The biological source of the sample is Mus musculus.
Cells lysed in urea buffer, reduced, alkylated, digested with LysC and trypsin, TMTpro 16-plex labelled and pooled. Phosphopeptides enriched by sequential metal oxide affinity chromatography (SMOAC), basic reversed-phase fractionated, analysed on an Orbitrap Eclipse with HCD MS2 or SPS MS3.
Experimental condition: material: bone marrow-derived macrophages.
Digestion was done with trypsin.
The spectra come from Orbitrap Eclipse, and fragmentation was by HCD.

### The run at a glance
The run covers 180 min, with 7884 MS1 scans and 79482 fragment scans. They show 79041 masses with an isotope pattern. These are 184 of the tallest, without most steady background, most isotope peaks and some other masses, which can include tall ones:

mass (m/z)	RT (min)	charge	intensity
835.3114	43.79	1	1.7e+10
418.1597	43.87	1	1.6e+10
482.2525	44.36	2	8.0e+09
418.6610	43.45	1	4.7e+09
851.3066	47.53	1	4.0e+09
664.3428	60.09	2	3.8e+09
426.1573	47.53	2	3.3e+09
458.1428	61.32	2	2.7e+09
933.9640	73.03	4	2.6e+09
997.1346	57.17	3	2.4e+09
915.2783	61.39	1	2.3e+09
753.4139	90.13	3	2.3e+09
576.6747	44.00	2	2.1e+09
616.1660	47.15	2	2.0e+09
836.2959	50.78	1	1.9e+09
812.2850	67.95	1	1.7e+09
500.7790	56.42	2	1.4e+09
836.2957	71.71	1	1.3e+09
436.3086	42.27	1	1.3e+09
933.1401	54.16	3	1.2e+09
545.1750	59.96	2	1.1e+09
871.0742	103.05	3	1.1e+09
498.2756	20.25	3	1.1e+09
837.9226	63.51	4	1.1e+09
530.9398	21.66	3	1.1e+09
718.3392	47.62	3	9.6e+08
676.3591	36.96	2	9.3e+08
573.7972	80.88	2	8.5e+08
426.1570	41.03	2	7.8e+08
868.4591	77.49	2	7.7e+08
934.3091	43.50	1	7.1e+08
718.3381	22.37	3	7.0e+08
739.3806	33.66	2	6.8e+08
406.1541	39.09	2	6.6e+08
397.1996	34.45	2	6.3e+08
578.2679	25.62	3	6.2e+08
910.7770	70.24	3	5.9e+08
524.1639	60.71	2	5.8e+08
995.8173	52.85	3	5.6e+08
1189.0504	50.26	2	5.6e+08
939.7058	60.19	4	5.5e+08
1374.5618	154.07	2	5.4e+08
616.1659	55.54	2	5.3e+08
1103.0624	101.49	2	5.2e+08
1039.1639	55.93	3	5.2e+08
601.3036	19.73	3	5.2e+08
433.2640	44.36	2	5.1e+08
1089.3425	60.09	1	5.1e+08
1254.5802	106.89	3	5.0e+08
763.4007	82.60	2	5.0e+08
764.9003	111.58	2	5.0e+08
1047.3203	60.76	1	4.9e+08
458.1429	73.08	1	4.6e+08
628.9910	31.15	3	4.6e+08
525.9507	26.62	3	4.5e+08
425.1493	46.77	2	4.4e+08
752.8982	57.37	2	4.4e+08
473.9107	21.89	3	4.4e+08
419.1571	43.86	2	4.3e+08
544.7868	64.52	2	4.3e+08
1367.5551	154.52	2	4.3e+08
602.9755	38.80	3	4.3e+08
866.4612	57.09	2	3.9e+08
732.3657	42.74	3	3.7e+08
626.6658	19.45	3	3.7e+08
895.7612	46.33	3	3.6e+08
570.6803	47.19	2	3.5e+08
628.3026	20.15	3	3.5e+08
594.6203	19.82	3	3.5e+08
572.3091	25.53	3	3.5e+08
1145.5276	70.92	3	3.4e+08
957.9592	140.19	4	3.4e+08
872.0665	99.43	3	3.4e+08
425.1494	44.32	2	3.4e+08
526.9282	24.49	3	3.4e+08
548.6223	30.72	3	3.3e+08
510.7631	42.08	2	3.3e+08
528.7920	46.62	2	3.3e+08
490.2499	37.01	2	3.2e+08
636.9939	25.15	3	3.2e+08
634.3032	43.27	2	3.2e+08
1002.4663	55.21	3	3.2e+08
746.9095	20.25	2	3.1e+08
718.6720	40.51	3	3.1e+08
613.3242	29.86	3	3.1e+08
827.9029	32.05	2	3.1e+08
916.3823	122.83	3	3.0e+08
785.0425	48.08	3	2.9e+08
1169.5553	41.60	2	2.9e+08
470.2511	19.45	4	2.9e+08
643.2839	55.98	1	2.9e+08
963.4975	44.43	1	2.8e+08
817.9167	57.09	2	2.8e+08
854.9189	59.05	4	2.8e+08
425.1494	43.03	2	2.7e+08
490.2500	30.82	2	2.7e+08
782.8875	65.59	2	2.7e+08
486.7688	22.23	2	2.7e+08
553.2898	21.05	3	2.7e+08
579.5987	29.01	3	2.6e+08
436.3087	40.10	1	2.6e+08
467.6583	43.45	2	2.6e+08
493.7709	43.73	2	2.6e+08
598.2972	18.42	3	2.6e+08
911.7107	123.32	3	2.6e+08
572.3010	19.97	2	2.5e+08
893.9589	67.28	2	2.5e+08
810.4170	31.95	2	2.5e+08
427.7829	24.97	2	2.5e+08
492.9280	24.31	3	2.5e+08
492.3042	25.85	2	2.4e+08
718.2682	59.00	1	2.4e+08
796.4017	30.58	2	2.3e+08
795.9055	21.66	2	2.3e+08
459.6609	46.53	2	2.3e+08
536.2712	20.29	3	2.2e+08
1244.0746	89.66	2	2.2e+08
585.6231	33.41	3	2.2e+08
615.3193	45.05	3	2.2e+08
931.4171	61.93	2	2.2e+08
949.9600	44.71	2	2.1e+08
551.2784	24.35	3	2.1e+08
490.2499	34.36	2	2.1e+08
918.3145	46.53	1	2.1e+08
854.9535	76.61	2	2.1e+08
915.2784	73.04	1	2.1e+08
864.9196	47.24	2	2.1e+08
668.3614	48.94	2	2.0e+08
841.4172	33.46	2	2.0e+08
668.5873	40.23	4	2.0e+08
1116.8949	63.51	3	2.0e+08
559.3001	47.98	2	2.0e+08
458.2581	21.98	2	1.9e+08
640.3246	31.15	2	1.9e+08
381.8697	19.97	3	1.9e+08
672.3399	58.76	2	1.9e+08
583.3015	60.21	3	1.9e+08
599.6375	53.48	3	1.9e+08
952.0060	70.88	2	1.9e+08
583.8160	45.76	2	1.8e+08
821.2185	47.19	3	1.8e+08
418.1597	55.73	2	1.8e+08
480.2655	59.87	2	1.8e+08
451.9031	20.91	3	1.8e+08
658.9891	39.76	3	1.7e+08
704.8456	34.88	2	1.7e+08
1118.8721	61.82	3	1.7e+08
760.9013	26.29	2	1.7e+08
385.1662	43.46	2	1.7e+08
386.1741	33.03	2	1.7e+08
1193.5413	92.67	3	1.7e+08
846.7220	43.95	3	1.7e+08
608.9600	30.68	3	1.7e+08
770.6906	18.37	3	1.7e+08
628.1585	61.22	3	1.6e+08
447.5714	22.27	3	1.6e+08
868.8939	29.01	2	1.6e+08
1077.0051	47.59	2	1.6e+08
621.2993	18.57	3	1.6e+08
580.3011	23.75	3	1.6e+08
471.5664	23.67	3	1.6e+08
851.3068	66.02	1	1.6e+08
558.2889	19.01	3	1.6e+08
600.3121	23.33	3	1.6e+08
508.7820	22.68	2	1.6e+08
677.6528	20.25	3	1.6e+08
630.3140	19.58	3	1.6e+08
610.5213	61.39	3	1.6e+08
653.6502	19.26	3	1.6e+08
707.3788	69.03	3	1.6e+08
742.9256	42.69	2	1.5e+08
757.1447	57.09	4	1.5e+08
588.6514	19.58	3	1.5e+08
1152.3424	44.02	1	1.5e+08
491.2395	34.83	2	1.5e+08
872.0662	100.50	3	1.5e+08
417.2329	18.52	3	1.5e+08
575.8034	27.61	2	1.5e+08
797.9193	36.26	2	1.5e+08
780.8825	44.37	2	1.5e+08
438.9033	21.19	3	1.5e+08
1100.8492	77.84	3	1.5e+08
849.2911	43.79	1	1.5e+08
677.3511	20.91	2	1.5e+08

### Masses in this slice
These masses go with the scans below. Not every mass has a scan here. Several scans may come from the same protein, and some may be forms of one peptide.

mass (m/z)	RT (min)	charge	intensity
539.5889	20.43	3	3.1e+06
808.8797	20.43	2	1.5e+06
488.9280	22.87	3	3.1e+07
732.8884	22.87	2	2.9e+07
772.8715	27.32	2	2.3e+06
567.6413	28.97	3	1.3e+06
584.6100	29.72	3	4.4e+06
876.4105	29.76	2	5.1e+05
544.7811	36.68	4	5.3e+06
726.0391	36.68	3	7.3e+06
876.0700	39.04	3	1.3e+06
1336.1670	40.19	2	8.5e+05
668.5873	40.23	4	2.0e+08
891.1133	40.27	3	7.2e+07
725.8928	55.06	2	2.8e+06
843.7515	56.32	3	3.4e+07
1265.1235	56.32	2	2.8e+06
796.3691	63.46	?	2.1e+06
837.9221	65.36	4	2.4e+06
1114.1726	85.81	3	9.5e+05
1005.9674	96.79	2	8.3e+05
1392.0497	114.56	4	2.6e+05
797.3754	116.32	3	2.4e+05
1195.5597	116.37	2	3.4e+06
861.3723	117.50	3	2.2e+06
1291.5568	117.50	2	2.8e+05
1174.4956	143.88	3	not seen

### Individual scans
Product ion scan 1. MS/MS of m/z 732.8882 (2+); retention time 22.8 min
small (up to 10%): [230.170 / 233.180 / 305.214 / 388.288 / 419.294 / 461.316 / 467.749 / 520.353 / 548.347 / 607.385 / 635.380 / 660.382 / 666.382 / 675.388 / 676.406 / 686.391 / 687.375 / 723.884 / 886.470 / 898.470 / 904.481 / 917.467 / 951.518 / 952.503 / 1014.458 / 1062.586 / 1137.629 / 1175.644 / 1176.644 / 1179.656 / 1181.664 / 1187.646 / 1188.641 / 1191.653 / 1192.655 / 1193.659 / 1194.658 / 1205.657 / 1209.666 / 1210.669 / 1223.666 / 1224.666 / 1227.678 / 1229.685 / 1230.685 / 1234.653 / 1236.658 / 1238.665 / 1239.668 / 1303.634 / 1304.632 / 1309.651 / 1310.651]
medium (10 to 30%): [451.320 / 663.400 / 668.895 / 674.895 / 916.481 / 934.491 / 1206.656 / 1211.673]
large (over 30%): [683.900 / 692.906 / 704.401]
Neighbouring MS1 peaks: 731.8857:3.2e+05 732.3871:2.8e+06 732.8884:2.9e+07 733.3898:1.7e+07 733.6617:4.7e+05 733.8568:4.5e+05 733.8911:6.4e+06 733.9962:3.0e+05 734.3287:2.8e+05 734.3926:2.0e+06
Proposed sequence: [TMTpro]-RSSS[Phospho]PDK[TMTpro] - 98%
From: CLIP associating protein 2 (Clasp2, Q08EB5)
Labelled peaks:
ion	m/z
y1 +K[TMTpro]	451.320
y3 +PD	663.400
b1 +[TMTpro]-R	461.316
b2 +S	548.347
b3 +S	635.380
b6 +S[Phospho]PD	1014.458
b4-H3PO4	704.401
b6-H3PO4	916.481
a2	520.353
a3	607.385
prec-H3PO4 2+	683.900
prec-H2O 2+	723.884
intact tag	305.214

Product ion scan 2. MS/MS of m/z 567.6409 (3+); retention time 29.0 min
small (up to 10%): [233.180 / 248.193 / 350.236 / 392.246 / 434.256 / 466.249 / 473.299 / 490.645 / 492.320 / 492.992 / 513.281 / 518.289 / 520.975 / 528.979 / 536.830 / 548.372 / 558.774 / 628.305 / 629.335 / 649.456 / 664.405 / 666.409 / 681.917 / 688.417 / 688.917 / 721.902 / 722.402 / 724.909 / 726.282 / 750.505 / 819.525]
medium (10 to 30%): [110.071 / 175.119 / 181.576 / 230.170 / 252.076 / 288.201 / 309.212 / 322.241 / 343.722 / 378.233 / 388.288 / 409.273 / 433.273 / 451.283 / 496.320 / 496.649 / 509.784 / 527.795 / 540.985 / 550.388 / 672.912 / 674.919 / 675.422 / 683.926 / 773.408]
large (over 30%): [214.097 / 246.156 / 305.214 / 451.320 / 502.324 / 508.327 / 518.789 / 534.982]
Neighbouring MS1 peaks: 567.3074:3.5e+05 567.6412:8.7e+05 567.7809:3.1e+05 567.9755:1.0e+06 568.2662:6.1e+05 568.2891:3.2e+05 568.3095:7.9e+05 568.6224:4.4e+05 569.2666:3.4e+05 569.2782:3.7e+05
Proposed sequence: [TMTpro]-RRS[Phospho]S[Phospho]TVVK[TMTpro] - 90%; alternatively [TMTpro]-RRS[Phospho]ST[Phospho]VVK[TMTpro] - 10%
The site of the modification is ambiguous.
From: Serine/threonine-protein kinase D3 (Prkd3, Q8K1Y2)
Labelled peaks, assuming the first:
ion	m/z
y1 +K[TMTpro]	451.320
y2 +V	550.388
y3 +V	649.456
y4 +T	750.505
b2 2+ +[TMTpro]-RR	309.212
y5-H3PO4	819.525
b3-H3PO4 2+	343.722
prec-H3PO4 3+	534.982
intact tag	305.214

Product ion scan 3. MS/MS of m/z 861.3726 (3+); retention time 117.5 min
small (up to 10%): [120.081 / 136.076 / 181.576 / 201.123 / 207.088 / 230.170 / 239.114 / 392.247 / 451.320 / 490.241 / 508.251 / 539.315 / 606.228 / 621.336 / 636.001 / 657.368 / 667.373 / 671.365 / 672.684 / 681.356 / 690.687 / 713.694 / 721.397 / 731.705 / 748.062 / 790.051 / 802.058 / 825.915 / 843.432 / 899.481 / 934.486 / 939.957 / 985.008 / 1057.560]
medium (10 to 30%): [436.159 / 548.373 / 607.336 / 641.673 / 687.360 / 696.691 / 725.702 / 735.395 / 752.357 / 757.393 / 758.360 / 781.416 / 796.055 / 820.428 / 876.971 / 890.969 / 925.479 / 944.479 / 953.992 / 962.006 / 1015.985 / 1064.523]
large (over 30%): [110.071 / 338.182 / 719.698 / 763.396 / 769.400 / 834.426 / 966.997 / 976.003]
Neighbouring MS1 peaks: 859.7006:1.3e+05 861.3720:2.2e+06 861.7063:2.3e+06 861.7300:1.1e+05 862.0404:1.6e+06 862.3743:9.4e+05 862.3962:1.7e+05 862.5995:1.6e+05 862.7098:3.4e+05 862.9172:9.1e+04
Proposed sequence: [TMTpro]-SFQNYIRQQS[Phospho]EIST[Phospho]HS[Phospho]I - 50%; alternatively [TMTpro]-SFQNYIRQQS[Phospho]EIS[Phospho]THS[Phospho]I - 45%
The site of the modification is ambiguous.
From: Ras GTPase-activating protein 3 (Rasa3, Q60790)
Labelled peaks, assuming the first:
ion	m/z
y3 +HS[Phospho]I	436.159
b1 +[TMTpro]-S	392.247
b2 +F	539.315
b3 +Q	667.373
b4 +N	781.416
b5 +Y	944.479
b6 +I	1057.560
b7 2+ +R	607.336
b8 2+ +Q	671.365
b9 2+ +Q	735.395
b12 2+ +S[Phospho]EI	939.957
y2-H3PO4	201.123
y3-H3PO4	338.182
y5-H3PO4	606.228
b11-H3PO4 2+	834.426
b12-H3PO4 2+	890.969
b13-H3PO4 2+	934.486
immonium H	110.071
immonium F	120.081
immonium Y	136.076

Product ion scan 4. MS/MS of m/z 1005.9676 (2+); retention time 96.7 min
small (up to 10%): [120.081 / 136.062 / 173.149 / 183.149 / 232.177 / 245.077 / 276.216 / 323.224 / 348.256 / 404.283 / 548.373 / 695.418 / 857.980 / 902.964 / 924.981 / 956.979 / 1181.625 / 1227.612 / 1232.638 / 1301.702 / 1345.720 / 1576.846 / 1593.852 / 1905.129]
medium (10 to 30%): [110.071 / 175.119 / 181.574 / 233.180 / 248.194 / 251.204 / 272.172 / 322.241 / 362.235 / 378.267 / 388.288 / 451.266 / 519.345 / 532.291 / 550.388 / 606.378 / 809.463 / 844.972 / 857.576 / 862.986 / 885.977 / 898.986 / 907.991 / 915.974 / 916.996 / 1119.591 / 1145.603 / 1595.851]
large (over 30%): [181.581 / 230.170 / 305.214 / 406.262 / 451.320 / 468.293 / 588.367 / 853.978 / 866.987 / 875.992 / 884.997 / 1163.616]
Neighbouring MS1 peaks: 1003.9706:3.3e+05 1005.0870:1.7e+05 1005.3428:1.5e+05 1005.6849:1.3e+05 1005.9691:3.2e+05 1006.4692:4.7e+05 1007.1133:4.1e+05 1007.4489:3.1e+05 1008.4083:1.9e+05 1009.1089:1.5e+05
Proposed sequence: [TMTpro]-TIS[Phospho]PS[Phospho]TSNNIPLM[Oxidation]R - 30%; alternatively [TMTpro]-TIS[Phospho]PSTS[Phospho]NNIPLM[Oxidation]R - 25%; alternatively [TMTpro]-TIS[Phospho]PST[Phospho]SNNIPLM[Oxidation]R - 15%; alternatively [TMTpro]-TISPS[Phospho]TS[Phospho]NNIPLM[Oxidation]R - 10%
The site of the modification is ambiguous.
From: Serine/threonine-protein kinase D3 (Prkd3, Q8K1Y2) (or a close relative), if the peptide is right
Labelled peaks, assuming the first:
ion	m/z
y1 +R	175.119
y4 +PLM[Oxidation]	532.291
b1 +[TMTpro]-T	406.262
b2 +I	519.345
y4-CH4SO	468.293
y6-CH4SO	695.418
y7-CH4SO	809.463
y11-H3PO4	1227.612
b3-H3PO4	588.367
a1	378.267
prec-H3PO4 2+	956.979
intact tag	305.214

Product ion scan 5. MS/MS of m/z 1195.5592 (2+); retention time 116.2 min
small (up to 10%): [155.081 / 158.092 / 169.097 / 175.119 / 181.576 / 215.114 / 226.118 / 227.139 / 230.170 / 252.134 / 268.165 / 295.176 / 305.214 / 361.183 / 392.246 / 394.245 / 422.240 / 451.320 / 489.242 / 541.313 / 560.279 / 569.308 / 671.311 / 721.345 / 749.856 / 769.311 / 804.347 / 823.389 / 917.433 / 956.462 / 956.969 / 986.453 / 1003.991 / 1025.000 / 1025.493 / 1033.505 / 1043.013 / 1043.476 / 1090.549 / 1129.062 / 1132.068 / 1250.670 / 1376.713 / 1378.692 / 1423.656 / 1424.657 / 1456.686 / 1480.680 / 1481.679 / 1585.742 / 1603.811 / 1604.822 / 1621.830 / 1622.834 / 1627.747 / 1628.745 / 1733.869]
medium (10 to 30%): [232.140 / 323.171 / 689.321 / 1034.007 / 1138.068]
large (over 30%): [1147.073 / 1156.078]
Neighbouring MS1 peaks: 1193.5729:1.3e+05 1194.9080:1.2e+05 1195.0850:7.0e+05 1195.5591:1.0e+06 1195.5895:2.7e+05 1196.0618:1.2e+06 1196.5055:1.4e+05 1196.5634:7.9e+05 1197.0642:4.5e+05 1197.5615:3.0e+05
Proposed sequence: [Acetyl]-ALPGPAVFGPGSRGS[Phospho]LDEAGAEGR - 95%
From: Protein DENND6A (Dennd6a, Q8BH65)
Labelled peaks:
ion	m/z
y1 +R	175.119
y2 +G	232.140
y3 +E	361.183
y5 +GA	489.242
y6 +A	560.279
y7 +E	689.321
y8 +D	804.347
y9 +L	917.433
b2 +[Acetyl]-AL	227.139
y1-NH3	158.092
y2-NH3	215.114
y7-H2O	671.311
y10-H3PO4	986.453
y11-H3PO4	1043.476
y20-H3PO4 2+	956.462
y22-H3PO4 2+	1033.505
b17-H3PO4	1603.811
int(GPA)	226.118
int(PGP)	252.134
int(LPG)	268.165
int(PGPA)	323.171
int(PGPAV)	422.240
int(PGPAVF)	569.308

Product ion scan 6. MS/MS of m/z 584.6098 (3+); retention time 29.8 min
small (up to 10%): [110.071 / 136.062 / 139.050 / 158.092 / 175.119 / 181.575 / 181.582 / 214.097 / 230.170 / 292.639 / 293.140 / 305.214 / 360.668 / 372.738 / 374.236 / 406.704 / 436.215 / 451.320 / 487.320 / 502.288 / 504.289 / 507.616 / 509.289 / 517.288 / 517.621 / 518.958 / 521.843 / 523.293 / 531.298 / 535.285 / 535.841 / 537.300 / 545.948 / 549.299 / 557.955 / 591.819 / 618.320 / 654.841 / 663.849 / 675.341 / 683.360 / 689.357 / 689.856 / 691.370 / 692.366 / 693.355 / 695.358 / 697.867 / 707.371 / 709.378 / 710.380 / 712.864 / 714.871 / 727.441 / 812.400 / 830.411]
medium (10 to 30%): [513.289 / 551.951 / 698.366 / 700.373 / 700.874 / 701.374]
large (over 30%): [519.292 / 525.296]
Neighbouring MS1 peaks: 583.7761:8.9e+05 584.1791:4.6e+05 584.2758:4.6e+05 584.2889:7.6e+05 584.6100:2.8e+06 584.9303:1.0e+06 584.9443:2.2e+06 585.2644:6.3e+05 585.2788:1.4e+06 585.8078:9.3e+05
Proposed sequence: [TMTpro]-S[Phospho]ITRHGS[Phospho]LSSSR - 95%
From: Ras association (RalGDS/AF-6) and pleckstrin homology domains 1 (Raph1, F2Z3U3)
Labelled peaks:
ion	m/z
y1 +R	175.119
y4 +SSS	436.215
y5 +L	549.299
y1-NH3	158.092
y5-H2O	531.298
y6-H3PO4	618.320
y7-H3PO4	675.341
y8-H3PO4	812.400
y8-H3PO4 2+	406.704
y10-H3PO4 2+	535.285
y11-H3PO4 2+	591.819
b2-H3PO4	487.320
b4-H3PO4 2+	372.738
prec-H3PO4 3+	551.951
immonium H	110.071
intact tag	305.214

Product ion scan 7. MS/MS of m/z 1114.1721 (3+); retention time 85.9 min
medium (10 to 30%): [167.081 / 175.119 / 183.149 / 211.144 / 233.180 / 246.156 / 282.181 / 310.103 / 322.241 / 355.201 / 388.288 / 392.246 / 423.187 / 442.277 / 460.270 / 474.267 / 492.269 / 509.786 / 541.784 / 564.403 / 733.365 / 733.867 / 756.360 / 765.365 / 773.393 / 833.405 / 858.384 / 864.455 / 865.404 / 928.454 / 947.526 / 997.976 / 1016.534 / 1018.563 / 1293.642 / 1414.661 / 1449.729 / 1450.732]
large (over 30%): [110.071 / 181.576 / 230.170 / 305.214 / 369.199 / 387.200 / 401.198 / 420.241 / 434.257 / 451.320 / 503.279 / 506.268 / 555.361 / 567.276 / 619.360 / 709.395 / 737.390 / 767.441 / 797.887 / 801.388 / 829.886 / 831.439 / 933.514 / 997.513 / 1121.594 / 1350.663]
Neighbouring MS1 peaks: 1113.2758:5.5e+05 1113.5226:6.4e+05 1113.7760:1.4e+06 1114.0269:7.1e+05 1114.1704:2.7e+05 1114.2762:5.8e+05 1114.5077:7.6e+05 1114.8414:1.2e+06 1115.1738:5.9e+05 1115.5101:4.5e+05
Proposed sequence: [TMTpro]-DM[Oxidation]PHPLAGSSSEEAVGGDSTPS[Phospho]PDLLM[Oxidation]AR - 95%
From: Sorting nexin-30 (Snx30, Q8CE50)
Labelled peaks:
ion	m/z
y1 +R	175.119
y2 +A	246.156
y5 +LLM[Oxidation]	619.360
y7 +PD	831.439
b1 +[TMTpro]-D	420.241
b2 +M[Oxidation]	567.276
b4 +PH	801.388
b4 2+	401.198
b7 2+ +PLA	541.784
b12 2+	765.365
b13 2+ +E	829.886
b14 2+ +A	865.404
y4-CH4SO	442.277
y5-CH4SO	555.361
y7-CH4SO	767.441
y9-H3PO4	997.513
y14-H3PO4	1414.661
b2-CH4SO	503.279
b4-CH4SO	737.390
b6-CH4SO	947.526
b7-CH4SO	1018.563
b12-H2O 2+	756.360
a1	392.246
a4	773.393
int(PLA)	282.181
immonium H	110.071
intact tag	305.214

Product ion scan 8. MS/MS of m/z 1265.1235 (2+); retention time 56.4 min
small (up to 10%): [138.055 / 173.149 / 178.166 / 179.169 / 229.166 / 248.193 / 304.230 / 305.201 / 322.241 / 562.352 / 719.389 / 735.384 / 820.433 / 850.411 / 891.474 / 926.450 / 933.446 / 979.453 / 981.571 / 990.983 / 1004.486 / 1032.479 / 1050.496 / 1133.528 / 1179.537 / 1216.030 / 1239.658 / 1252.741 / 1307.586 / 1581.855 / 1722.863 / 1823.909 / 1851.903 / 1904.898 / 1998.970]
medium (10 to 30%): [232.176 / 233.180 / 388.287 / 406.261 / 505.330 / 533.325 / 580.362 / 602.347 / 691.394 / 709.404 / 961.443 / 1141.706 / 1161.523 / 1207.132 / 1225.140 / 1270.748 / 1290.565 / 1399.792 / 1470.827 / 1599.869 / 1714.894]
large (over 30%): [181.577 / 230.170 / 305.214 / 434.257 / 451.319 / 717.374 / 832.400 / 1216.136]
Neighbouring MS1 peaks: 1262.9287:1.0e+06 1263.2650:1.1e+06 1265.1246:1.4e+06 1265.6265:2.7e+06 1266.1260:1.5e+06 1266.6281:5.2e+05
Proposed sequence: [TMTpro]-EVS[Phospho]DDEAEEK[TMTpro]EEK[TMTpro] - 99%
From: Heat shock protein HSP 90-alpha (Hsp90aa1, P07901)
Labelled peaks:
ion	m/z
y1 +K[TMTpro]	451.319
y2 +E	580.362
y3 +E	709.404
y4 +K[TMTpro]	1141.706
y5 +E	1270.748
y6 +E	1399.792
y7 +A	1470.827
y8 +E	1599.869
y9 +D	1714.894
b1 +[TMTpro]-E	434.257
b2 +V	533.325
y2-H2O	562.352
y3-H2O	691.394
y5-H2O	1252.741
y8-H2O	1581.855
b3-H3PO4	602.347
b4-H3PO4	717.374
b5-H3PO4	832.400
b6-H3PO4	961.443
b7-H3PO4	1032.479
b8-H3PO4	1161.523
b9-H3PO4	1290.565
b10-H3PO4	1722.863
b11-H3PO4	1851.903
b11-H3PO4 2+	926.450
b12-H3PO4 2+	990.983
a1	406.261
a2	505.330
prec-H3PO4 2+	1216.136
int(EEK[TMTpro]E)	820.433
intact tag	305.214

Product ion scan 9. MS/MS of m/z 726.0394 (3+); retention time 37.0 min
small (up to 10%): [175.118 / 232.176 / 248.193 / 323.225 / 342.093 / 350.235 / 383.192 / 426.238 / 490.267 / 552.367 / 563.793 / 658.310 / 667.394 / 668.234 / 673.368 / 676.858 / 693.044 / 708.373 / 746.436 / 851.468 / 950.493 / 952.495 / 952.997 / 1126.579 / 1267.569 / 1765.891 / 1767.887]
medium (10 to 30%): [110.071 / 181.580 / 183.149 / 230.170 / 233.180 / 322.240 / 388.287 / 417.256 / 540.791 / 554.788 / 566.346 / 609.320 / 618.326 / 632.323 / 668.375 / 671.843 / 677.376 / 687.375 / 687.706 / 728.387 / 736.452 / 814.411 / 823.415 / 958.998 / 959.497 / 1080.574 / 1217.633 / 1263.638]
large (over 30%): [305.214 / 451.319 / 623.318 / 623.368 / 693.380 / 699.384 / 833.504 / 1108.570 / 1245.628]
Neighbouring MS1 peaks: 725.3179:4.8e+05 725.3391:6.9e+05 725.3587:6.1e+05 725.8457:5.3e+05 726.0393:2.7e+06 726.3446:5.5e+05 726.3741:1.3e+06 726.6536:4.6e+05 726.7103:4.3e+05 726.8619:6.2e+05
Proposed sequence: [TMTpro]-T[Phospho]RYGSQEHPIGDK[TMTpro] - 55%; alternatively [TMTpro]-TRYGS[Phospho]QEHPIGDK[TMTpro] - 40%
The site of the modification is ambiguous.
From: Ras GTPase-activating protein 3 (Rasa3, Q60790)
Labelled peaks, assuming the first:
ion	m/z
y1 +K[TMTpro]	451.319
y2 +D	566.346
y3 +G	623.368
y4 +I	736.452
y5 +P	833.504
y5 2+	417.256
b5-H3PO4	851.468
b5-H3PO4 2+	426.238
b6-H3PO4 2+	490.267
b7-H3PO4	1108.570
b7-H3PO4 2+	554.788
b8-H3PO4	1245.628
b8-H3PO4 2+	623.318
b9-H3PO4 2+	671.843
b10-H3PO4 2+	728.387
b12-H3PO4 2+	814.411
prec-H3PO4 3+	693.380
int(PIGD)	383.192
immonium H	110.071
intact tag	305.214

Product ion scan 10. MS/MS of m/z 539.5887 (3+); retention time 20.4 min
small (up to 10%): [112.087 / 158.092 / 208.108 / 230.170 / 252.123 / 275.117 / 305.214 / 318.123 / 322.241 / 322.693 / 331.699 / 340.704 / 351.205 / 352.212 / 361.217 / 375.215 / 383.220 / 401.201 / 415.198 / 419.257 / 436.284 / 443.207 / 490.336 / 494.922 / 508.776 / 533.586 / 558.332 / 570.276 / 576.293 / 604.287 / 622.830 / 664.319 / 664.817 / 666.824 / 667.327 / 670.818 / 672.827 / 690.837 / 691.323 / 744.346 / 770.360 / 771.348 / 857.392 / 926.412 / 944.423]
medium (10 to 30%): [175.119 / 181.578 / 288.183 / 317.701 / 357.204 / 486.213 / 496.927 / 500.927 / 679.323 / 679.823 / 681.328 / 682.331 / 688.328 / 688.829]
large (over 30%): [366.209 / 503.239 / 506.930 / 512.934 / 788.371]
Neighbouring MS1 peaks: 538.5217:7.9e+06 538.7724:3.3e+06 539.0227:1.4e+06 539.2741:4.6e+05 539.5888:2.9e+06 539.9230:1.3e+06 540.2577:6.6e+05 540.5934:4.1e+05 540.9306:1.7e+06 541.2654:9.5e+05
Proposed sequence: [TMTpro]-GGRSS[Phospho]PSTPAC[Carbamidomethyl]R - 95%; alternatively [TMTpro]-GGRS[Phospho]SPSTPAC[Carbamidomethyl]R - 5%
The site of the modification is ambiguous.
From: Chromatin assembly factor 1 subunit A (Chaf1a, Q9QWF0)
Labelled peaks, assuming the first:
ion	m/z
y1 +R	175.119
y4 +PAC[Carbamidomethyl]	503.239
y4 2+	252.123
y5 +T	604.287
y6 +S	691.323
y7 +P	788.371
b2 +[TMTpro]-GG	419.257
b3 2+ +R	288.183
b4 2+ +S	331.699
b5 2+ +S[Phospho]	415.198
y1-NH3	158.092
y2-NH3	318.123
y4-NH3	486.213
y7-H2O	770.360
y7-NH3	771.348
y8-H3PO4	857.392
y9-H3PO4	944.423
b3-NH3	558.332
b4-H2O 2+	322.693
b5-H3PO4 2+	366.209
b8-H3PO4 2+	508.776
prec-H3PO4 3+	506.930
prec-H2O 3+	533.586
immonium R-NH3	112.087
intact tag	305.214

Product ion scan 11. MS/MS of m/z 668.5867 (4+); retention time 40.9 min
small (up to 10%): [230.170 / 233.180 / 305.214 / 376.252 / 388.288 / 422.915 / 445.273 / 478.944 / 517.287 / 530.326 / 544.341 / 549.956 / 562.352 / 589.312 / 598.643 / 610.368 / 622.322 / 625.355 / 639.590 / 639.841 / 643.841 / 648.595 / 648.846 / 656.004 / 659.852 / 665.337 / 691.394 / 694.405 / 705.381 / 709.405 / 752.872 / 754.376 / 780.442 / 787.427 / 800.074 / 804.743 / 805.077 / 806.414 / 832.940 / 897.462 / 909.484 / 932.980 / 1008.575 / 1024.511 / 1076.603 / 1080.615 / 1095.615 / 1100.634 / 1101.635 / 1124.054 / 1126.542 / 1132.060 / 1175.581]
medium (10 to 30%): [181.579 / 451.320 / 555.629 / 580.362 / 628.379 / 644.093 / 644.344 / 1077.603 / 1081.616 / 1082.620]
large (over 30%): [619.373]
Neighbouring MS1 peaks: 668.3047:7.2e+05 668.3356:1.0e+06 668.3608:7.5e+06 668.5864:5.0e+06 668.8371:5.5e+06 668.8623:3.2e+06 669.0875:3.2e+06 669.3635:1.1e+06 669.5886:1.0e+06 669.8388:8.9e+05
Proposed sequence: [TMTpro]-ERDK[TMTpro]EVS[Phospho]DDEAEEK[TMTpro] - 99%
From: Heat shock protein HSP 90-alpha (Hsp90aa1, P07901)
Labelled peaks:
ion	m/z
y1 +K[TMTpro]	451.320
y2 +E	580.362
y3 +E	709.405
y4 +A	780.442
y5 +E	909.484
y6 +D	1024.511
b3 +[TMTpro]-ERD	705.381
b5 3+ +K[TMTpro]E	422.915
y2-H2O	562.352
y3-H2O	691.394
b5-NH3 2+	625.355
b9-H3PO4 2+	832.940
b10-H3PO4 2+	897.462
b11-H3PO4 2+	932.980
prec-H3PO4 4+	644.093
intact tag	305.214
prec-H3PO4 4+ 13C	644.344

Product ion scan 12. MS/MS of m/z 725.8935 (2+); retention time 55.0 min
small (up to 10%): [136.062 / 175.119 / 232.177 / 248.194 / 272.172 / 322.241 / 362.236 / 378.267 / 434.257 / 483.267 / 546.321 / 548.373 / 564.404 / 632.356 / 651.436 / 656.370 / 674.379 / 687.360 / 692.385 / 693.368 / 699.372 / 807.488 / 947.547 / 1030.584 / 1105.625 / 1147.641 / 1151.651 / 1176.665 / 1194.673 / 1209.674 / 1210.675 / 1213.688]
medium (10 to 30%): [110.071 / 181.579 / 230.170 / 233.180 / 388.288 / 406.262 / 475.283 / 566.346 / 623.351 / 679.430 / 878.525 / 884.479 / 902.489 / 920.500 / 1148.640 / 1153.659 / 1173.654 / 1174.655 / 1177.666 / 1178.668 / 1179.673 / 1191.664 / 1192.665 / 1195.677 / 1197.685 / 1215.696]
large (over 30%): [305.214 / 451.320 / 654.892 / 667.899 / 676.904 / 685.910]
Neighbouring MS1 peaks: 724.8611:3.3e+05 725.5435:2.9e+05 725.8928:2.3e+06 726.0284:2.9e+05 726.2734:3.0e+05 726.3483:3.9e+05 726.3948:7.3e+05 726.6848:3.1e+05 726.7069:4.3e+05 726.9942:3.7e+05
Proposed sequence: [TMTpro]-TS[Phospho]AQLDK[TMTpro] - 99%
From: TBC1 domain family member 10A (Tbc1d10a, P58802)
Labelled peaks:
ion	m/z
y1 +K[TMTpro]	451.320
y2 +D	566.346
y3 +L	679.430
y4 +Q	807.488
y5 +A	878.525
b1 +[TMTpro]-T	406.262
y6-H3PO4	947.547
b2-H3PO4	475.283
b3-H3PO4	546.321
b4-H3PO4	674.379
b6-H3PO4	902.489
a1	378.267
prec-H3PO4 2+	676.904
intact tag	305.214

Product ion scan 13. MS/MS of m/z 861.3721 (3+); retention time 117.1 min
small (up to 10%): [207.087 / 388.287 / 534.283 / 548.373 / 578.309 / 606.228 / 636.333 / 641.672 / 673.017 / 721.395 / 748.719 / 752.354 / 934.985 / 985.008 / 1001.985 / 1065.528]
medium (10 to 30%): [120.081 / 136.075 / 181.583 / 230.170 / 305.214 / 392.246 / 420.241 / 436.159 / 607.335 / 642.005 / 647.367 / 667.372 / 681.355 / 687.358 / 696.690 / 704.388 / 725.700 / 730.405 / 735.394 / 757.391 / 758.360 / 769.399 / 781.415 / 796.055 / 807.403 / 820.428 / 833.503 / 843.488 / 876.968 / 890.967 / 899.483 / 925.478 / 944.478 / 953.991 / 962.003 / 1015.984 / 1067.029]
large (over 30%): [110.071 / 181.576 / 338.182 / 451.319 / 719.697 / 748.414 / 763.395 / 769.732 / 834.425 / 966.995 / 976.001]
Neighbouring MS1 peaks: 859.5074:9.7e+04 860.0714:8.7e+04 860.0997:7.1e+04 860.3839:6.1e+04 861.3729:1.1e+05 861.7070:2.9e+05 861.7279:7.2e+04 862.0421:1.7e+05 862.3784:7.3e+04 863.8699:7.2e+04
Proposed sequence: [TMTpro]-SFQNYIRQQS[Phospho]EIS[Phospho]THS[Phospho]I - 75%; alternatively [TMTpro]-SFQNYIRQQS[Phospho]EIST[Phospho]HS[Phospho]I - 20%
The site of the modification is ambiguous.
From: Ras GTPase-activating protein 3 (Rasa3, Q60790)
Labelled peaks, assuming the first:
ion	m/z
y3 +HS[Phospho]I	436.159
b1 +[TMTpro]-S	392.246
b3 +FQ	667.372
b4 +N	781.415
b5 +Y	944.478
b7 2+ +IR	607.335
b9 2+ +QQ	735.394
y3-H3PO4	338.182
y5-H3PO4	606.228
b11-H3PO4 2+	834.425
b12-H3PO4 2+	890.967
immonium H	110.071
immonium F	120.081
immonium Y	136.075
intact tag	305.214

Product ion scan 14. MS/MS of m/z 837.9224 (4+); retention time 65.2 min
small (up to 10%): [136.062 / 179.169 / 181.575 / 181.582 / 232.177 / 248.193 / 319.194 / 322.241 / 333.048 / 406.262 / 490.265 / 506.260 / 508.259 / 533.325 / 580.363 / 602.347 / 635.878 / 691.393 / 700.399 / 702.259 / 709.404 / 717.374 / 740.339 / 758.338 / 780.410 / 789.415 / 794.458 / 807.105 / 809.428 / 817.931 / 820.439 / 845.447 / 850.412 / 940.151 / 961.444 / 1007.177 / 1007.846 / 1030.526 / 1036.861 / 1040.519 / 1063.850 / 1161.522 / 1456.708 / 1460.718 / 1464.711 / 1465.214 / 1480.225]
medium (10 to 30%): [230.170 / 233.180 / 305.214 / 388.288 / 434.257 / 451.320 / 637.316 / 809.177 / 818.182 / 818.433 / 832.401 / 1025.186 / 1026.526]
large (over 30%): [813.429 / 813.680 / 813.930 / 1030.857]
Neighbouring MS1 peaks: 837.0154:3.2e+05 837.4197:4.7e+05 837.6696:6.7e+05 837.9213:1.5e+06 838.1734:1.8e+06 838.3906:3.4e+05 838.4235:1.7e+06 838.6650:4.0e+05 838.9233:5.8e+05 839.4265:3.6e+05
Relative to scan 8, the neutral mass is about 819.43 Da heavier. Recurring here: scan 8's b1, b2, y1, y2 and y3.
Proposed sequence: [TMTpro]-EVS[Phospho]DDEAEEK[TMTpro]EEK[TMTpro]EEEK[TMTpro] - 99%
From: Heat shock protein HSP 90-alpha (Hsp90aa1, P07901)
Labelled peaks:
ion	m/z
y1 +K[TMTpro]	451.320
y2 +E	580.363
y3 +E	709.404
y5 2+ +K[TMTpro]E	635.878
y6 2+ +E	700.399
y12 3+	807.105
y13 3+ +D	845.447
b1 +[TMTpro]-E	434.257
b2 +V	533.325
y3-H2O	691.393
y4-H2O	820.439
b3-H3PO4	602.347
b4-H3PO4	717.374
b5-H3PO4	832.401
b6-H3PO4	961.444
b8-H3PO4	1161.522
a1	406.262
prec-H3PO4 4+	813.429
intact tag	305.214
prec-H3PO4 4+ 13C	813.680
prec-H3PO4 4+ 13C2	813.930

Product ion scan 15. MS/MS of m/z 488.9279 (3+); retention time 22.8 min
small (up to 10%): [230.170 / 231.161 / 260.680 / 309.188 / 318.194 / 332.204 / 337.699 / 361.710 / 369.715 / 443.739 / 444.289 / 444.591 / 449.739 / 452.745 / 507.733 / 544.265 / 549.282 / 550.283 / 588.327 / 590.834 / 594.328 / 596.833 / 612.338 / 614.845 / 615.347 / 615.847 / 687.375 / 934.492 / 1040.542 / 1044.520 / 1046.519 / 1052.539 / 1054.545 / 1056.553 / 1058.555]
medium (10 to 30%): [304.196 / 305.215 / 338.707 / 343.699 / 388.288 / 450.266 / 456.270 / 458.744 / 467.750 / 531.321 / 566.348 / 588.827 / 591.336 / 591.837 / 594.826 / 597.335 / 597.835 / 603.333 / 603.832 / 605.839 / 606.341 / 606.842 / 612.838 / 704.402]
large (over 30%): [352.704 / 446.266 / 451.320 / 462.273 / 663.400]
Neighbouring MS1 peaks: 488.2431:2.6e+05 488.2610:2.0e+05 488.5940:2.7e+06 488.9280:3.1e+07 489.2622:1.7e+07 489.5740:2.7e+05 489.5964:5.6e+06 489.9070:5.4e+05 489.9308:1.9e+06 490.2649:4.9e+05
Proposed sequence: [TMTpro]-RSSS[Phospho]PDK[TMTpro] - 80%; alternatively [TMTpro]-RSS[Phospho]SPDK[TMTpro] - 15%
The site of the modification is ambiguous.
From: CLIP associating protein 2 (Clasp2, Q08EB5)
Labelled peaks, assuming the first:
ion	m/z
y1 +K[TMTpro]	451.320
y2 +D	566.348
y3 +P	663.400
y3 2+	332.204
b1 2+ +[TMTpro]-R	231.161
b3 2+ +SS	318.194
b6 2+ +S[Phospho]PD	507.733
b2-NH3	531.321
b3-H2O 2+	309.188
b4-H3PO4	704.402
b4-H3PO4 2+	352.704
b6-H3PO4 2+	458.744
prec-H3PO4 3+	456.270
intact tag	305.215

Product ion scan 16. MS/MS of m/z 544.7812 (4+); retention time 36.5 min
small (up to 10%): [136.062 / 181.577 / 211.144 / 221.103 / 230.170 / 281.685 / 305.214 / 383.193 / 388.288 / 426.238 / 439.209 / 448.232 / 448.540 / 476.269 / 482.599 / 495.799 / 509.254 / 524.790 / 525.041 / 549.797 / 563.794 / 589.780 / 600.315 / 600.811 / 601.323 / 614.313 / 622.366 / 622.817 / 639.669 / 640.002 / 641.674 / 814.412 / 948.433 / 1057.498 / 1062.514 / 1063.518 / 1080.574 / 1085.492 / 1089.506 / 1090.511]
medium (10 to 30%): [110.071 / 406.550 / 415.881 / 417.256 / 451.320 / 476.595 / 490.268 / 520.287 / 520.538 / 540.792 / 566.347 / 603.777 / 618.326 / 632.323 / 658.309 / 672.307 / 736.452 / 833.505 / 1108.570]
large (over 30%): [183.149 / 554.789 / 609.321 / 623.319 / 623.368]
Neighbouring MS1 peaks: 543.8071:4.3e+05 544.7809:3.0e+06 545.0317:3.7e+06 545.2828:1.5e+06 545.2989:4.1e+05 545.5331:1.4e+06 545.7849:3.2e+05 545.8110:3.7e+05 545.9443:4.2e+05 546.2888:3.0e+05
Proposed sequence: [TMTpro]-TRYGS[Phospho]QEHPIGDK[TMTpro] - 90%; alternatively [TMTpro]-T[Phospho]RYGSQEHPIGDK[TMTpro] - 10%
The site of the modification is ambiguous.
From: Ras GTPase-activating protein 3 (Rasa3, Q60790)
Labelled peaks, assuming the first:
ion	m/z
y1 +K[TMTpro]	451.320
y2 +D	566.347
y3 +G	623.368
y4 +I	736.452
y5 +P	833.505
y5 2+	417.256
b2 2+ +[TMTpro]-TR	281.685
b7 2+	603.777
b8 2+ +H	672.307
b8 3+	448.540
b5-H3PO4 2+	426.238
b6-H3PO4 2+	490.268
b7-H3PO4	1108.570
b7-H3PO4 2+	554.789
b8-H3PO4 2+	623.319
b12-H3PO4 2+	814.412
prec-H3PO4 4+	520.287
int(PI-CO)	183.149
int(PI)	211.144
int(PIGD)	383.193
immonium H	110.071
intact tag	305.214
prec-H3PO4 4+ 13C	520.538

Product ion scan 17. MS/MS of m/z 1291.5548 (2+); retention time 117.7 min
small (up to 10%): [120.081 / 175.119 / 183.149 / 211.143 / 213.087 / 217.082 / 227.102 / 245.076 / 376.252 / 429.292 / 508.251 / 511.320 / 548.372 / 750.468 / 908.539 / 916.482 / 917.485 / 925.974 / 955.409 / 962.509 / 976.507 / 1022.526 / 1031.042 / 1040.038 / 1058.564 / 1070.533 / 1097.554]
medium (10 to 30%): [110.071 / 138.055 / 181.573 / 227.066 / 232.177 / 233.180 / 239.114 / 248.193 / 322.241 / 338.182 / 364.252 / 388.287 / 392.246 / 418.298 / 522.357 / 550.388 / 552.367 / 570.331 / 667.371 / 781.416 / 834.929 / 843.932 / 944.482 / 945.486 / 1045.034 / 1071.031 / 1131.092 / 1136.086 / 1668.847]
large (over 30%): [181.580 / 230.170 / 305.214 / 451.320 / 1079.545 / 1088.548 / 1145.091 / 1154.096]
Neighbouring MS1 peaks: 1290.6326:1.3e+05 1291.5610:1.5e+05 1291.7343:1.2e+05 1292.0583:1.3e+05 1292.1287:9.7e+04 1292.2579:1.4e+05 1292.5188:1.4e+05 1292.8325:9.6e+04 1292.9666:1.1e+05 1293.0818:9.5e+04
Proposed sequence: [TMTpro]-SFQNYIRQQS[Phospho]EIS[Phospho]THS[Phospho]I - 20%; alternatively [TMTpro]-SFQNYIRQQS[Phospho]EIST[Phospho]HS[Phospho]I - 15%; alternatively [TMTpro]-SFQNYIRQQSEIS[Phospho]T[Phospho]HS[Phospho]I - 5%
The site of the modification is ambiguous.
From: Ras GTPase-activating protein 3 (Rasa3, Q60790), if the peptide is right
Labelled peaks, assuming the first:
ion	m/z
b1 +[TMTpro]-S	392.246
b3 +FQ	667.371
b4 +N	781.416
b5 +Y	944.482
y3-H3PO4	338.182
a1	364.252
a2	511.320
a5	916.482
immonium H	110.071
immonium F	120.081
intact tag	305.214
a5 13C	917.485
b5 13C	945.486

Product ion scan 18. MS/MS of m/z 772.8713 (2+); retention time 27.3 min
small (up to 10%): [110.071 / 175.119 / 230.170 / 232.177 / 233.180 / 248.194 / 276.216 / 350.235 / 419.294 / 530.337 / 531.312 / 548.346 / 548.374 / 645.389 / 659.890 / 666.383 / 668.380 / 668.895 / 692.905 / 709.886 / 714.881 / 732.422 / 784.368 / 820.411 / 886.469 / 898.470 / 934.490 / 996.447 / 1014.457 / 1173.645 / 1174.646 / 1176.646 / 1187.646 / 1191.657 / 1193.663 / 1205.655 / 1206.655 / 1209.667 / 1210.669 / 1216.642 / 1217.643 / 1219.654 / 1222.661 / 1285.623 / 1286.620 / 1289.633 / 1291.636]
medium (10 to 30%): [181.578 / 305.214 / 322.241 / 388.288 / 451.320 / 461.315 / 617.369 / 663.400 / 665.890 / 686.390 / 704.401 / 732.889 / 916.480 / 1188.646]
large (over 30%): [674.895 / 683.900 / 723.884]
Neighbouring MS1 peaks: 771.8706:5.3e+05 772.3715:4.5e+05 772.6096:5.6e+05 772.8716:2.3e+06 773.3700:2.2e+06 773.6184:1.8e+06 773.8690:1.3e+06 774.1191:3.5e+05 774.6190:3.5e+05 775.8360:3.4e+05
Against scan 1, the neutral mass is about 79.97 Da heavier. Recurring here: that scan's b1, b2, y1 and y3.
Proposed sequence: [TMTpro]-RSS[Phospho]S[Phospho]PDK[TMTpro] - 95%
From: CLIP associating protein 2 (Clasp2, Q08EB5)
Labelled peaks:
ion	m/z
y1 +K[TMTpro]	451.320
y3 +PD	663.400
b1 +[TMTpro]-R	461.315
b2 +S	548.346
y3-H2O	645.389
y4-H3PO4	732.422
b2-H2O	530.337
b2-NH3	531.312
b3-H3PO4	617.369
b4-H3PO4	784.368
b6-H3PO4	996.447
prec-H3PO4 2+	723.884
intact tag	305.214

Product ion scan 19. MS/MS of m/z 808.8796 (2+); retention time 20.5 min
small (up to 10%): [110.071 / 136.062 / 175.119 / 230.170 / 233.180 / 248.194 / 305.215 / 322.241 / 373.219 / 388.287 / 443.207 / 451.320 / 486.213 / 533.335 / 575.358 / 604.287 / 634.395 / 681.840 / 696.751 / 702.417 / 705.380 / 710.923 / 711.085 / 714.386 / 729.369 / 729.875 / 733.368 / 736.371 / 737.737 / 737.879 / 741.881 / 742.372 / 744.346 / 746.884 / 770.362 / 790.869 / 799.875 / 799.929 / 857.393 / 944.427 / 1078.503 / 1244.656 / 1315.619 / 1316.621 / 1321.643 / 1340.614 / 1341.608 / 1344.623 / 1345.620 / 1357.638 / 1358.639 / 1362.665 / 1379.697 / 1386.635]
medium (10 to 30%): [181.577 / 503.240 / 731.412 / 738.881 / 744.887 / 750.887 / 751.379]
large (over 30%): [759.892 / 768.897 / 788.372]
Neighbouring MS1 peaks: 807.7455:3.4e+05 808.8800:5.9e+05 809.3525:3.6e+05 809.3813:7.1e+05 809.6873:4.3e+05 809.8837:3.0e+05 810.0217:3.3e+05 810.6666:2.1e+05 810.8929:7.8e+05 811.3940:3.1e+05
Same neutral mass as scan 10, at another charge and at about the same time. Shared peaks include scan 10's y1, y4, y5 and y7.
Proposed sequence: [TMTpro]-GGRSS[Phospho]PSTPAC[Carbamidomethyl]R - 95%
From: Chromatin assembly factor 1 subunit A (Chaf1a, Q9QWF0)
Labelled peaks:
ion	m/z
y1 +R	175.119
y4 +PAC[Carbamidomethyl]	503.240
y5 +T	604.287
y7 +PS	788.372
b3 +[TMTpro]-GGR	575.358
y4-NH3	486.213
y7-H2O	770.362
y8-H3PO4	857.393
y9-H3PO4	944.427
b5-H3PO4	731.412
prec-H3PO4 2+	759.892
prec-H2O 2+	799.875
intact tag	305.215

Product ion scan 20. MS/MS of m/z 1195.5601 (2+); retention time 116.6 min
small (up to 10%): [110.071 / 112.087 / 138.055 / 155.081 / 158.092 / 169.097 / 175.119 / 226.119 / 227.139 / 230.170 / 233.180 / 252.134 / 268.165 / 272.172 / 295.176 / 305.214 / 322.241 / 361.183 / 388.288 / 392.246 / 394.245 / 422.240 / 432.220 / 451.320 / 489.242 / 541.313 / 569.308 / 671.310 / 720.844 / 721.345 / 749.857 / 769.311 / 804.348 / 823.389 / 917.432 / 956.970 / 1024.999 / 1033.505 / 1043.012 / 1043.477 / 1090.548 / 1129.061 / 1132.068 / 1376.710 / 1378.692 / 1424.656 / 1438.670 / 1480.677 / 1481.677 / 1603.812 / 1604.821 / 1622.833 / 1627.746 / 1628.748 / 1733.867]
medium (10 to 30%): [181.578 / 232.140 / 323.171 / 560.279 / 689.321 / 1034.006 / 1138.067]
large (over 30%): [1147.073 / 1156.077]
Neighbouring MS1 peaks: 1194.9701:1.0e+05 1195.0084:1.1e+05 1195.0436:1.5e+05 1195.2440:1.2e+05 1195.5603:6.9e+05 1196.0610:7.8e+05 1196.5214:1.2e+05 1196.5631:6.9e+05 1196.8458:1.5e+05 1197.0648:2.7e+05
The same precursor as scan 5 and at about the same time. Recurring here: scan 5's y1, y2, y3, y5, y6, y7, y8 and y9.
Proposed sequence: [Acetyl]-ALPGPAVFGPGSRGS[Phospho]LDEAGAEGR - 80%; alternatively [Acetyl]-ALPGPAVFGPGS[Phospho]RGSLDEAGAEGR - 20%
The site of the modification is ambiguous.
From: Protein DENND6A (Dennd6a, Q8BH65)
Labelled peaks, assuming the first:
ion	m/z
y1 +R	175.119
y2 +G	232.140
y3 +E	361.183
y4 +A	432.220
y5 +G	489.242
y6 +A	560.279
y7 +E	689.321
y8 +D	804.348
y9 +L	917.432
b2 +[Acetyl]-AL	227.139
y1-NH3	158.092
y7-H2O	671.310
y11-H3PO4	1043.477
y15-H3PO4 2+	720.844
y22-H3PO4 2+	1033.505
b17-H3PO4	1603.812
int(GPA)	226.119
int(PGP)	252.134
int(LPG)	268.165
int(PGPA)	323.171
int(PGPAV)	422.240
int(PGPAVF)	569.308
immonium R-NH3	112.087
y15-H3PO4 2+ 13C	721.345

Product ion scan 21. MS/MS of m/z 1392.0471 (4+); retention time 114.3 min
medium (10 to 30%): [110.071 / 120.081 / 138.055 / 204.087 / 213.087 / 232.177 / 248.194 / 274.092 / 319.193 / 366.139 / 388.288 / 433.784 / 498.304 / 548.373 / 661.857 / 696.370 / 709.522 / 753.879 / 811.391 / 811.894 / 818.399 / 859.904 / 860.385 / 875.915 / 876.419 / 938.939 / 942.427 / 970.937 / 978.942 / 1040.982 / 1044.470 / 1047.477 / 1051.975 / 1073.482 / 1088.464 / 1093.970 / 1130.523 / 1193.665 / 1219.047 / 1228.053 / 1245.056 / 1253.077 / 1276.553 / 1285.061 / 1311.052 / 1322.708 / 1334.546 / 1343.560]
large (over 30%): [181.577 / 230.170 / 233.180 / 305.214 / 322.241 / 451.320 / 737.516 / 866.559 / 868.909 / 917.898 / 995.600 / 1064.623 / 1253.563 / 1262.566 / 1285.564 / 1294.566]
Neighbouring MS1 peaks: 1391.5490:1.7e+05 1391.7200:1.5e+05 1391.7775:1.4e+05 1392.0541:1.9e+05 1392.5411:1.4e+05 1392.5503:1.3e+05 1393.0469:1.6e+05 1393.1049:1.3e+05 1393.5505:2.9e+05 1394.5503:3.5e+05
Proposed sequence: unassigned

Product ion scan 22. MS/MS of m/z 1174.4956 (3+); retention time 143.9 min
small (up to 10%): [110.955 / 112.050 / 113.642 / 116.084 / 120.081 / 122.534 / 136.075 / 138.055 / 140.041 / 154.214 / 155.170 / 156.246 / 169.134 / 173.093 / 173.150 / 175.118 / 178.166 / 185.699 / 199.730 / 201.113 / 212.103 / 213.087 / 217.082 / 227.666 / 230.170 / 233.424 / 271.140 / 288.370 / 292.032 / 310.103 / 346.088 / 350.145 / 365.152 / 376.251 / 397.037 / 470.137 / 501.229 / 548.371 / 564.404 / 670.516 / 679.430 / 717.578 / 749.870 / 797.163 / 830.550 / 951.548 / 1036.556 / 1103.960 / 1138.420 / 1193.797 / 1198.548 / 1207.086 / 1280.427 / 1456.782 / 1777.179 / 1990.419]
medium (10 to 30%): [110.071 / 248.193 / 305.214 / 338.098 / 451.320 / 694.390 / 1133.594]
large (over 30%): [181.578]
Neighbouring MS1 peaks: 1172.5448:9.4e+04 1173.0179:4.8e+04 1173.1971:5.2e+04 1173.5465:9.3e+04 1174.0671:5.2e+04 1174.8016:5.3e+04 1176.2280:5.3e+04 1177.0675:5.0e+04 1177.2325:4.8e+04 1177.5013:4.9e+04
Proposed sequence: unidentified

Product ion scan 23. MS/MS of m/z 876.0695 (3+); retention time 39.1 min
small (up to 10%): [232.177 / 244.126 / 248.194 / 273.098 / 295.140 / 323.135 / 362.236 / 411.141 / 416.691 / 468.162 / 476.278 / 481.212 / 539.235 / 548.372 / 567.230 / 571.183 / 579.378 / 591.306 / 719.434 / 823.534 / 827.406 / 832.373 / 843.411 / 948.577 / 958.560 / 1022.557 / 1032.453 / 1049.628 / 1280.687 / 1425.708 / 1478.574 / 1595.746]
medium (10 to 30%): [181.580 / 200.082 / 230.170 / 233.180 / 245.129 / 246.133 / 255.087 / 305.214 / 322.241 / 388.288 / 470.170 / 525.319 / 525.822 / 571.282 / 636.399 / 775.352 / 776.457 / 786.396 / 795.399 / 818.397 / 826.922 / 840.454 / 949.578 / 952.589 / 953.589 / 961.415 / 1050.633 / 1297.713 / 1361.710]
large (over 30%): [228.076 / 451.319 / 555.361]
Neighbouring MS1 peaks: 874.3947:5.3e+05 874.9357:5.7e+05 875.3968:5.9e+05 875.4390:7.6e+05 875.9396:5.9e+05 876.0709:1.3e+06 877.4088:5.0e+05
Proposed sequence: none found

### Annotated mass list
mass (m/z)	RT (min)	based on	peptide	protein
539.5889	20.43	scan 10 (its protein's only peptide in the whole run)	[TMTpro]-GGRSS[Phospho]PSTPAC[Carbamidomethyl]R (site uncertain)	Chaf1a (rests on one peptide)
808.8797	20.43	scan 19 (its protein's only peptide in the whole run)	[TMTpro]-GGRSS[Phospho]PSTPAC[Carbamidomethyl]R	Chaf1a (rests on one peptide)
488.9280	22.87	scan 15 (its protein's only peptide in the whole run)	[TMTpro]-RSSS[Phospho]PDK[TMTpro] (site uncertain)	Clasp2 (rests on one peptide)
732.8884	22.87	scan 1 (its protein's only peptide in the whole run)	[TMTpro]-RSSS[Phospho]PDK[TMTpro]	Clasp2 (rests on one peptide)
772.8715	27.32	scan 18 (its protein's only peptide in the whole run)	[TMTpro]-RSS[Phospho]S[Phospho]PDK[TMTpro]	Clasp2 (rests on one peptide)
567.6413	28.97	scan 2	[TMTpro]-RRS[Phospho]S[Phospho]TVVK[TMTpro] (site uncertain)	Prkd3
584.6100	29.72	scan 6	[TMTpro]-S[Phospho]ITRHGS[Phospho]LSSSR	Raph1
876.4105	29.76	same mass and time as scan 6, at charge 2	[TMTpro]-S[Phospho]ITRHGS[Phospho]LSSSR	Raph1
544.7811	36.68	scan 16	[TMTpro]-TRYGS[Phospho]QEHPIGDK[TMTpro] (site uncertain)	Rasa3
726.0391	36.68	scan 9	[TMTpro]-T[Phospho]RYGSQEHPIGDK[TMTpro] (site uncertain)	Rasa3
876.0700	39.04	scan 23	no label	-
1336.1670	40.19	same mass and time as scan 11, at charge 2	[TMTpro]-ERDK[TMTpro]EVS[Phospho]DDEAEEK[TMTpro]	Hsp90aa1
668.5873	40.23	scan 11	[TMTpro]-ERDK[TMTpro]EVS[Phospho]DDEAEEK[TMTpro]	Hsp90aa1
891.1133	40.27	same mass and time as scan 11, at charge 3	[TMTpro]-ERDK[TMTpro]EVS[Phospho]DDEAEEK[TMTpro]	Hsp90aa1
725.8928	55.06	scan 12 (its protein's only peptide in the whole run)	[TMTpro]-TS[Phospho]AQLDK[TMTpro]	Tbc1d10a (rests on one peptide)
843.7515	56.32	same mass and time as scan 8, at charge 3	[TMTpro]-EVS[Phospho]DDEAEEK[TMTpro]EEK[TMTpro]	Hsp90aa1
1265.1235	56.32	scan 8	[TMTpro]-EVS[Phospho]DDEAEEK[TMTpro]EEK[TMTpro]	Hsp90aa1
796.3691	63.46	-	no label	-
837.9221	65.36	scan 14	[TMTpro]-EVS[Phospho]DDEAEEK[TMTpro]EEK[TMTpro]EEEK[TMTpro]	Hsp90aa1
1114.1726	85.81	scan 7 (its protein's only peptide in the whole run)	[TMTpro]-DM[Oxidation]PHPLAGSSSEEAVGGDSTPS[Phospho]PDLLM[Oxidation]AR	Snx30 (rests on one peptide)
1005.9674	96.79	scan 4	[TMTpro]-TIS[Phospho]PS[Phospho]TSNNIPLM[Oxidation]R (only a guess)	Prkd3 (or a close relative), if the peptide is right
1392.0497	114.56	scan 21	no label	-
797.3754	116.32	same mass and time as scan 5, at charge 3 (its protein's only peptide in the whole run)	[Acetyl]-ALPGPAVFGPGSRGS[Phospho]LDEAGAEGR	Dennd6a (rests on one peptide)
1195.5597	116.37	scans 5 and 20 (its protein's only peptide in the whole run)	[Acetyl]-ALPGPAVFGPGSRGS[Phospho]LDEAGAEGR	Dennd6a (rests on one peptide)
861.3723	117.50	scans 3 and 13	[TMTpro]-SFQNYIRQQS[Phospho]EIS[Phospho]THS[Phospho]I (site uncertain)	Rasa3
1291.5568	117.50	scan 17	[TMTpro]-SFQNYIRQQS[Phospho]EIS[Phospho]THS[Phospho]I (only a guess)	Rasa3, if the peptide is right
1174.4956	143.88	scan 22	no label	-

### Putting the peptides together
- Scans 3, 9, 13 and 16: 2 peptides of Ras GTPase-activating protein 3 (Rasa3, Q60790). These scans cover residues 805-834 of its 834 residues. Scan 17 may belong here too.
- Scans 8, 11 and 14: 3 peptides of Heat shock protein HSP 90-alpha (Hsp90aa1, P07901). These scans cover residues 225-245 of its 733 residues.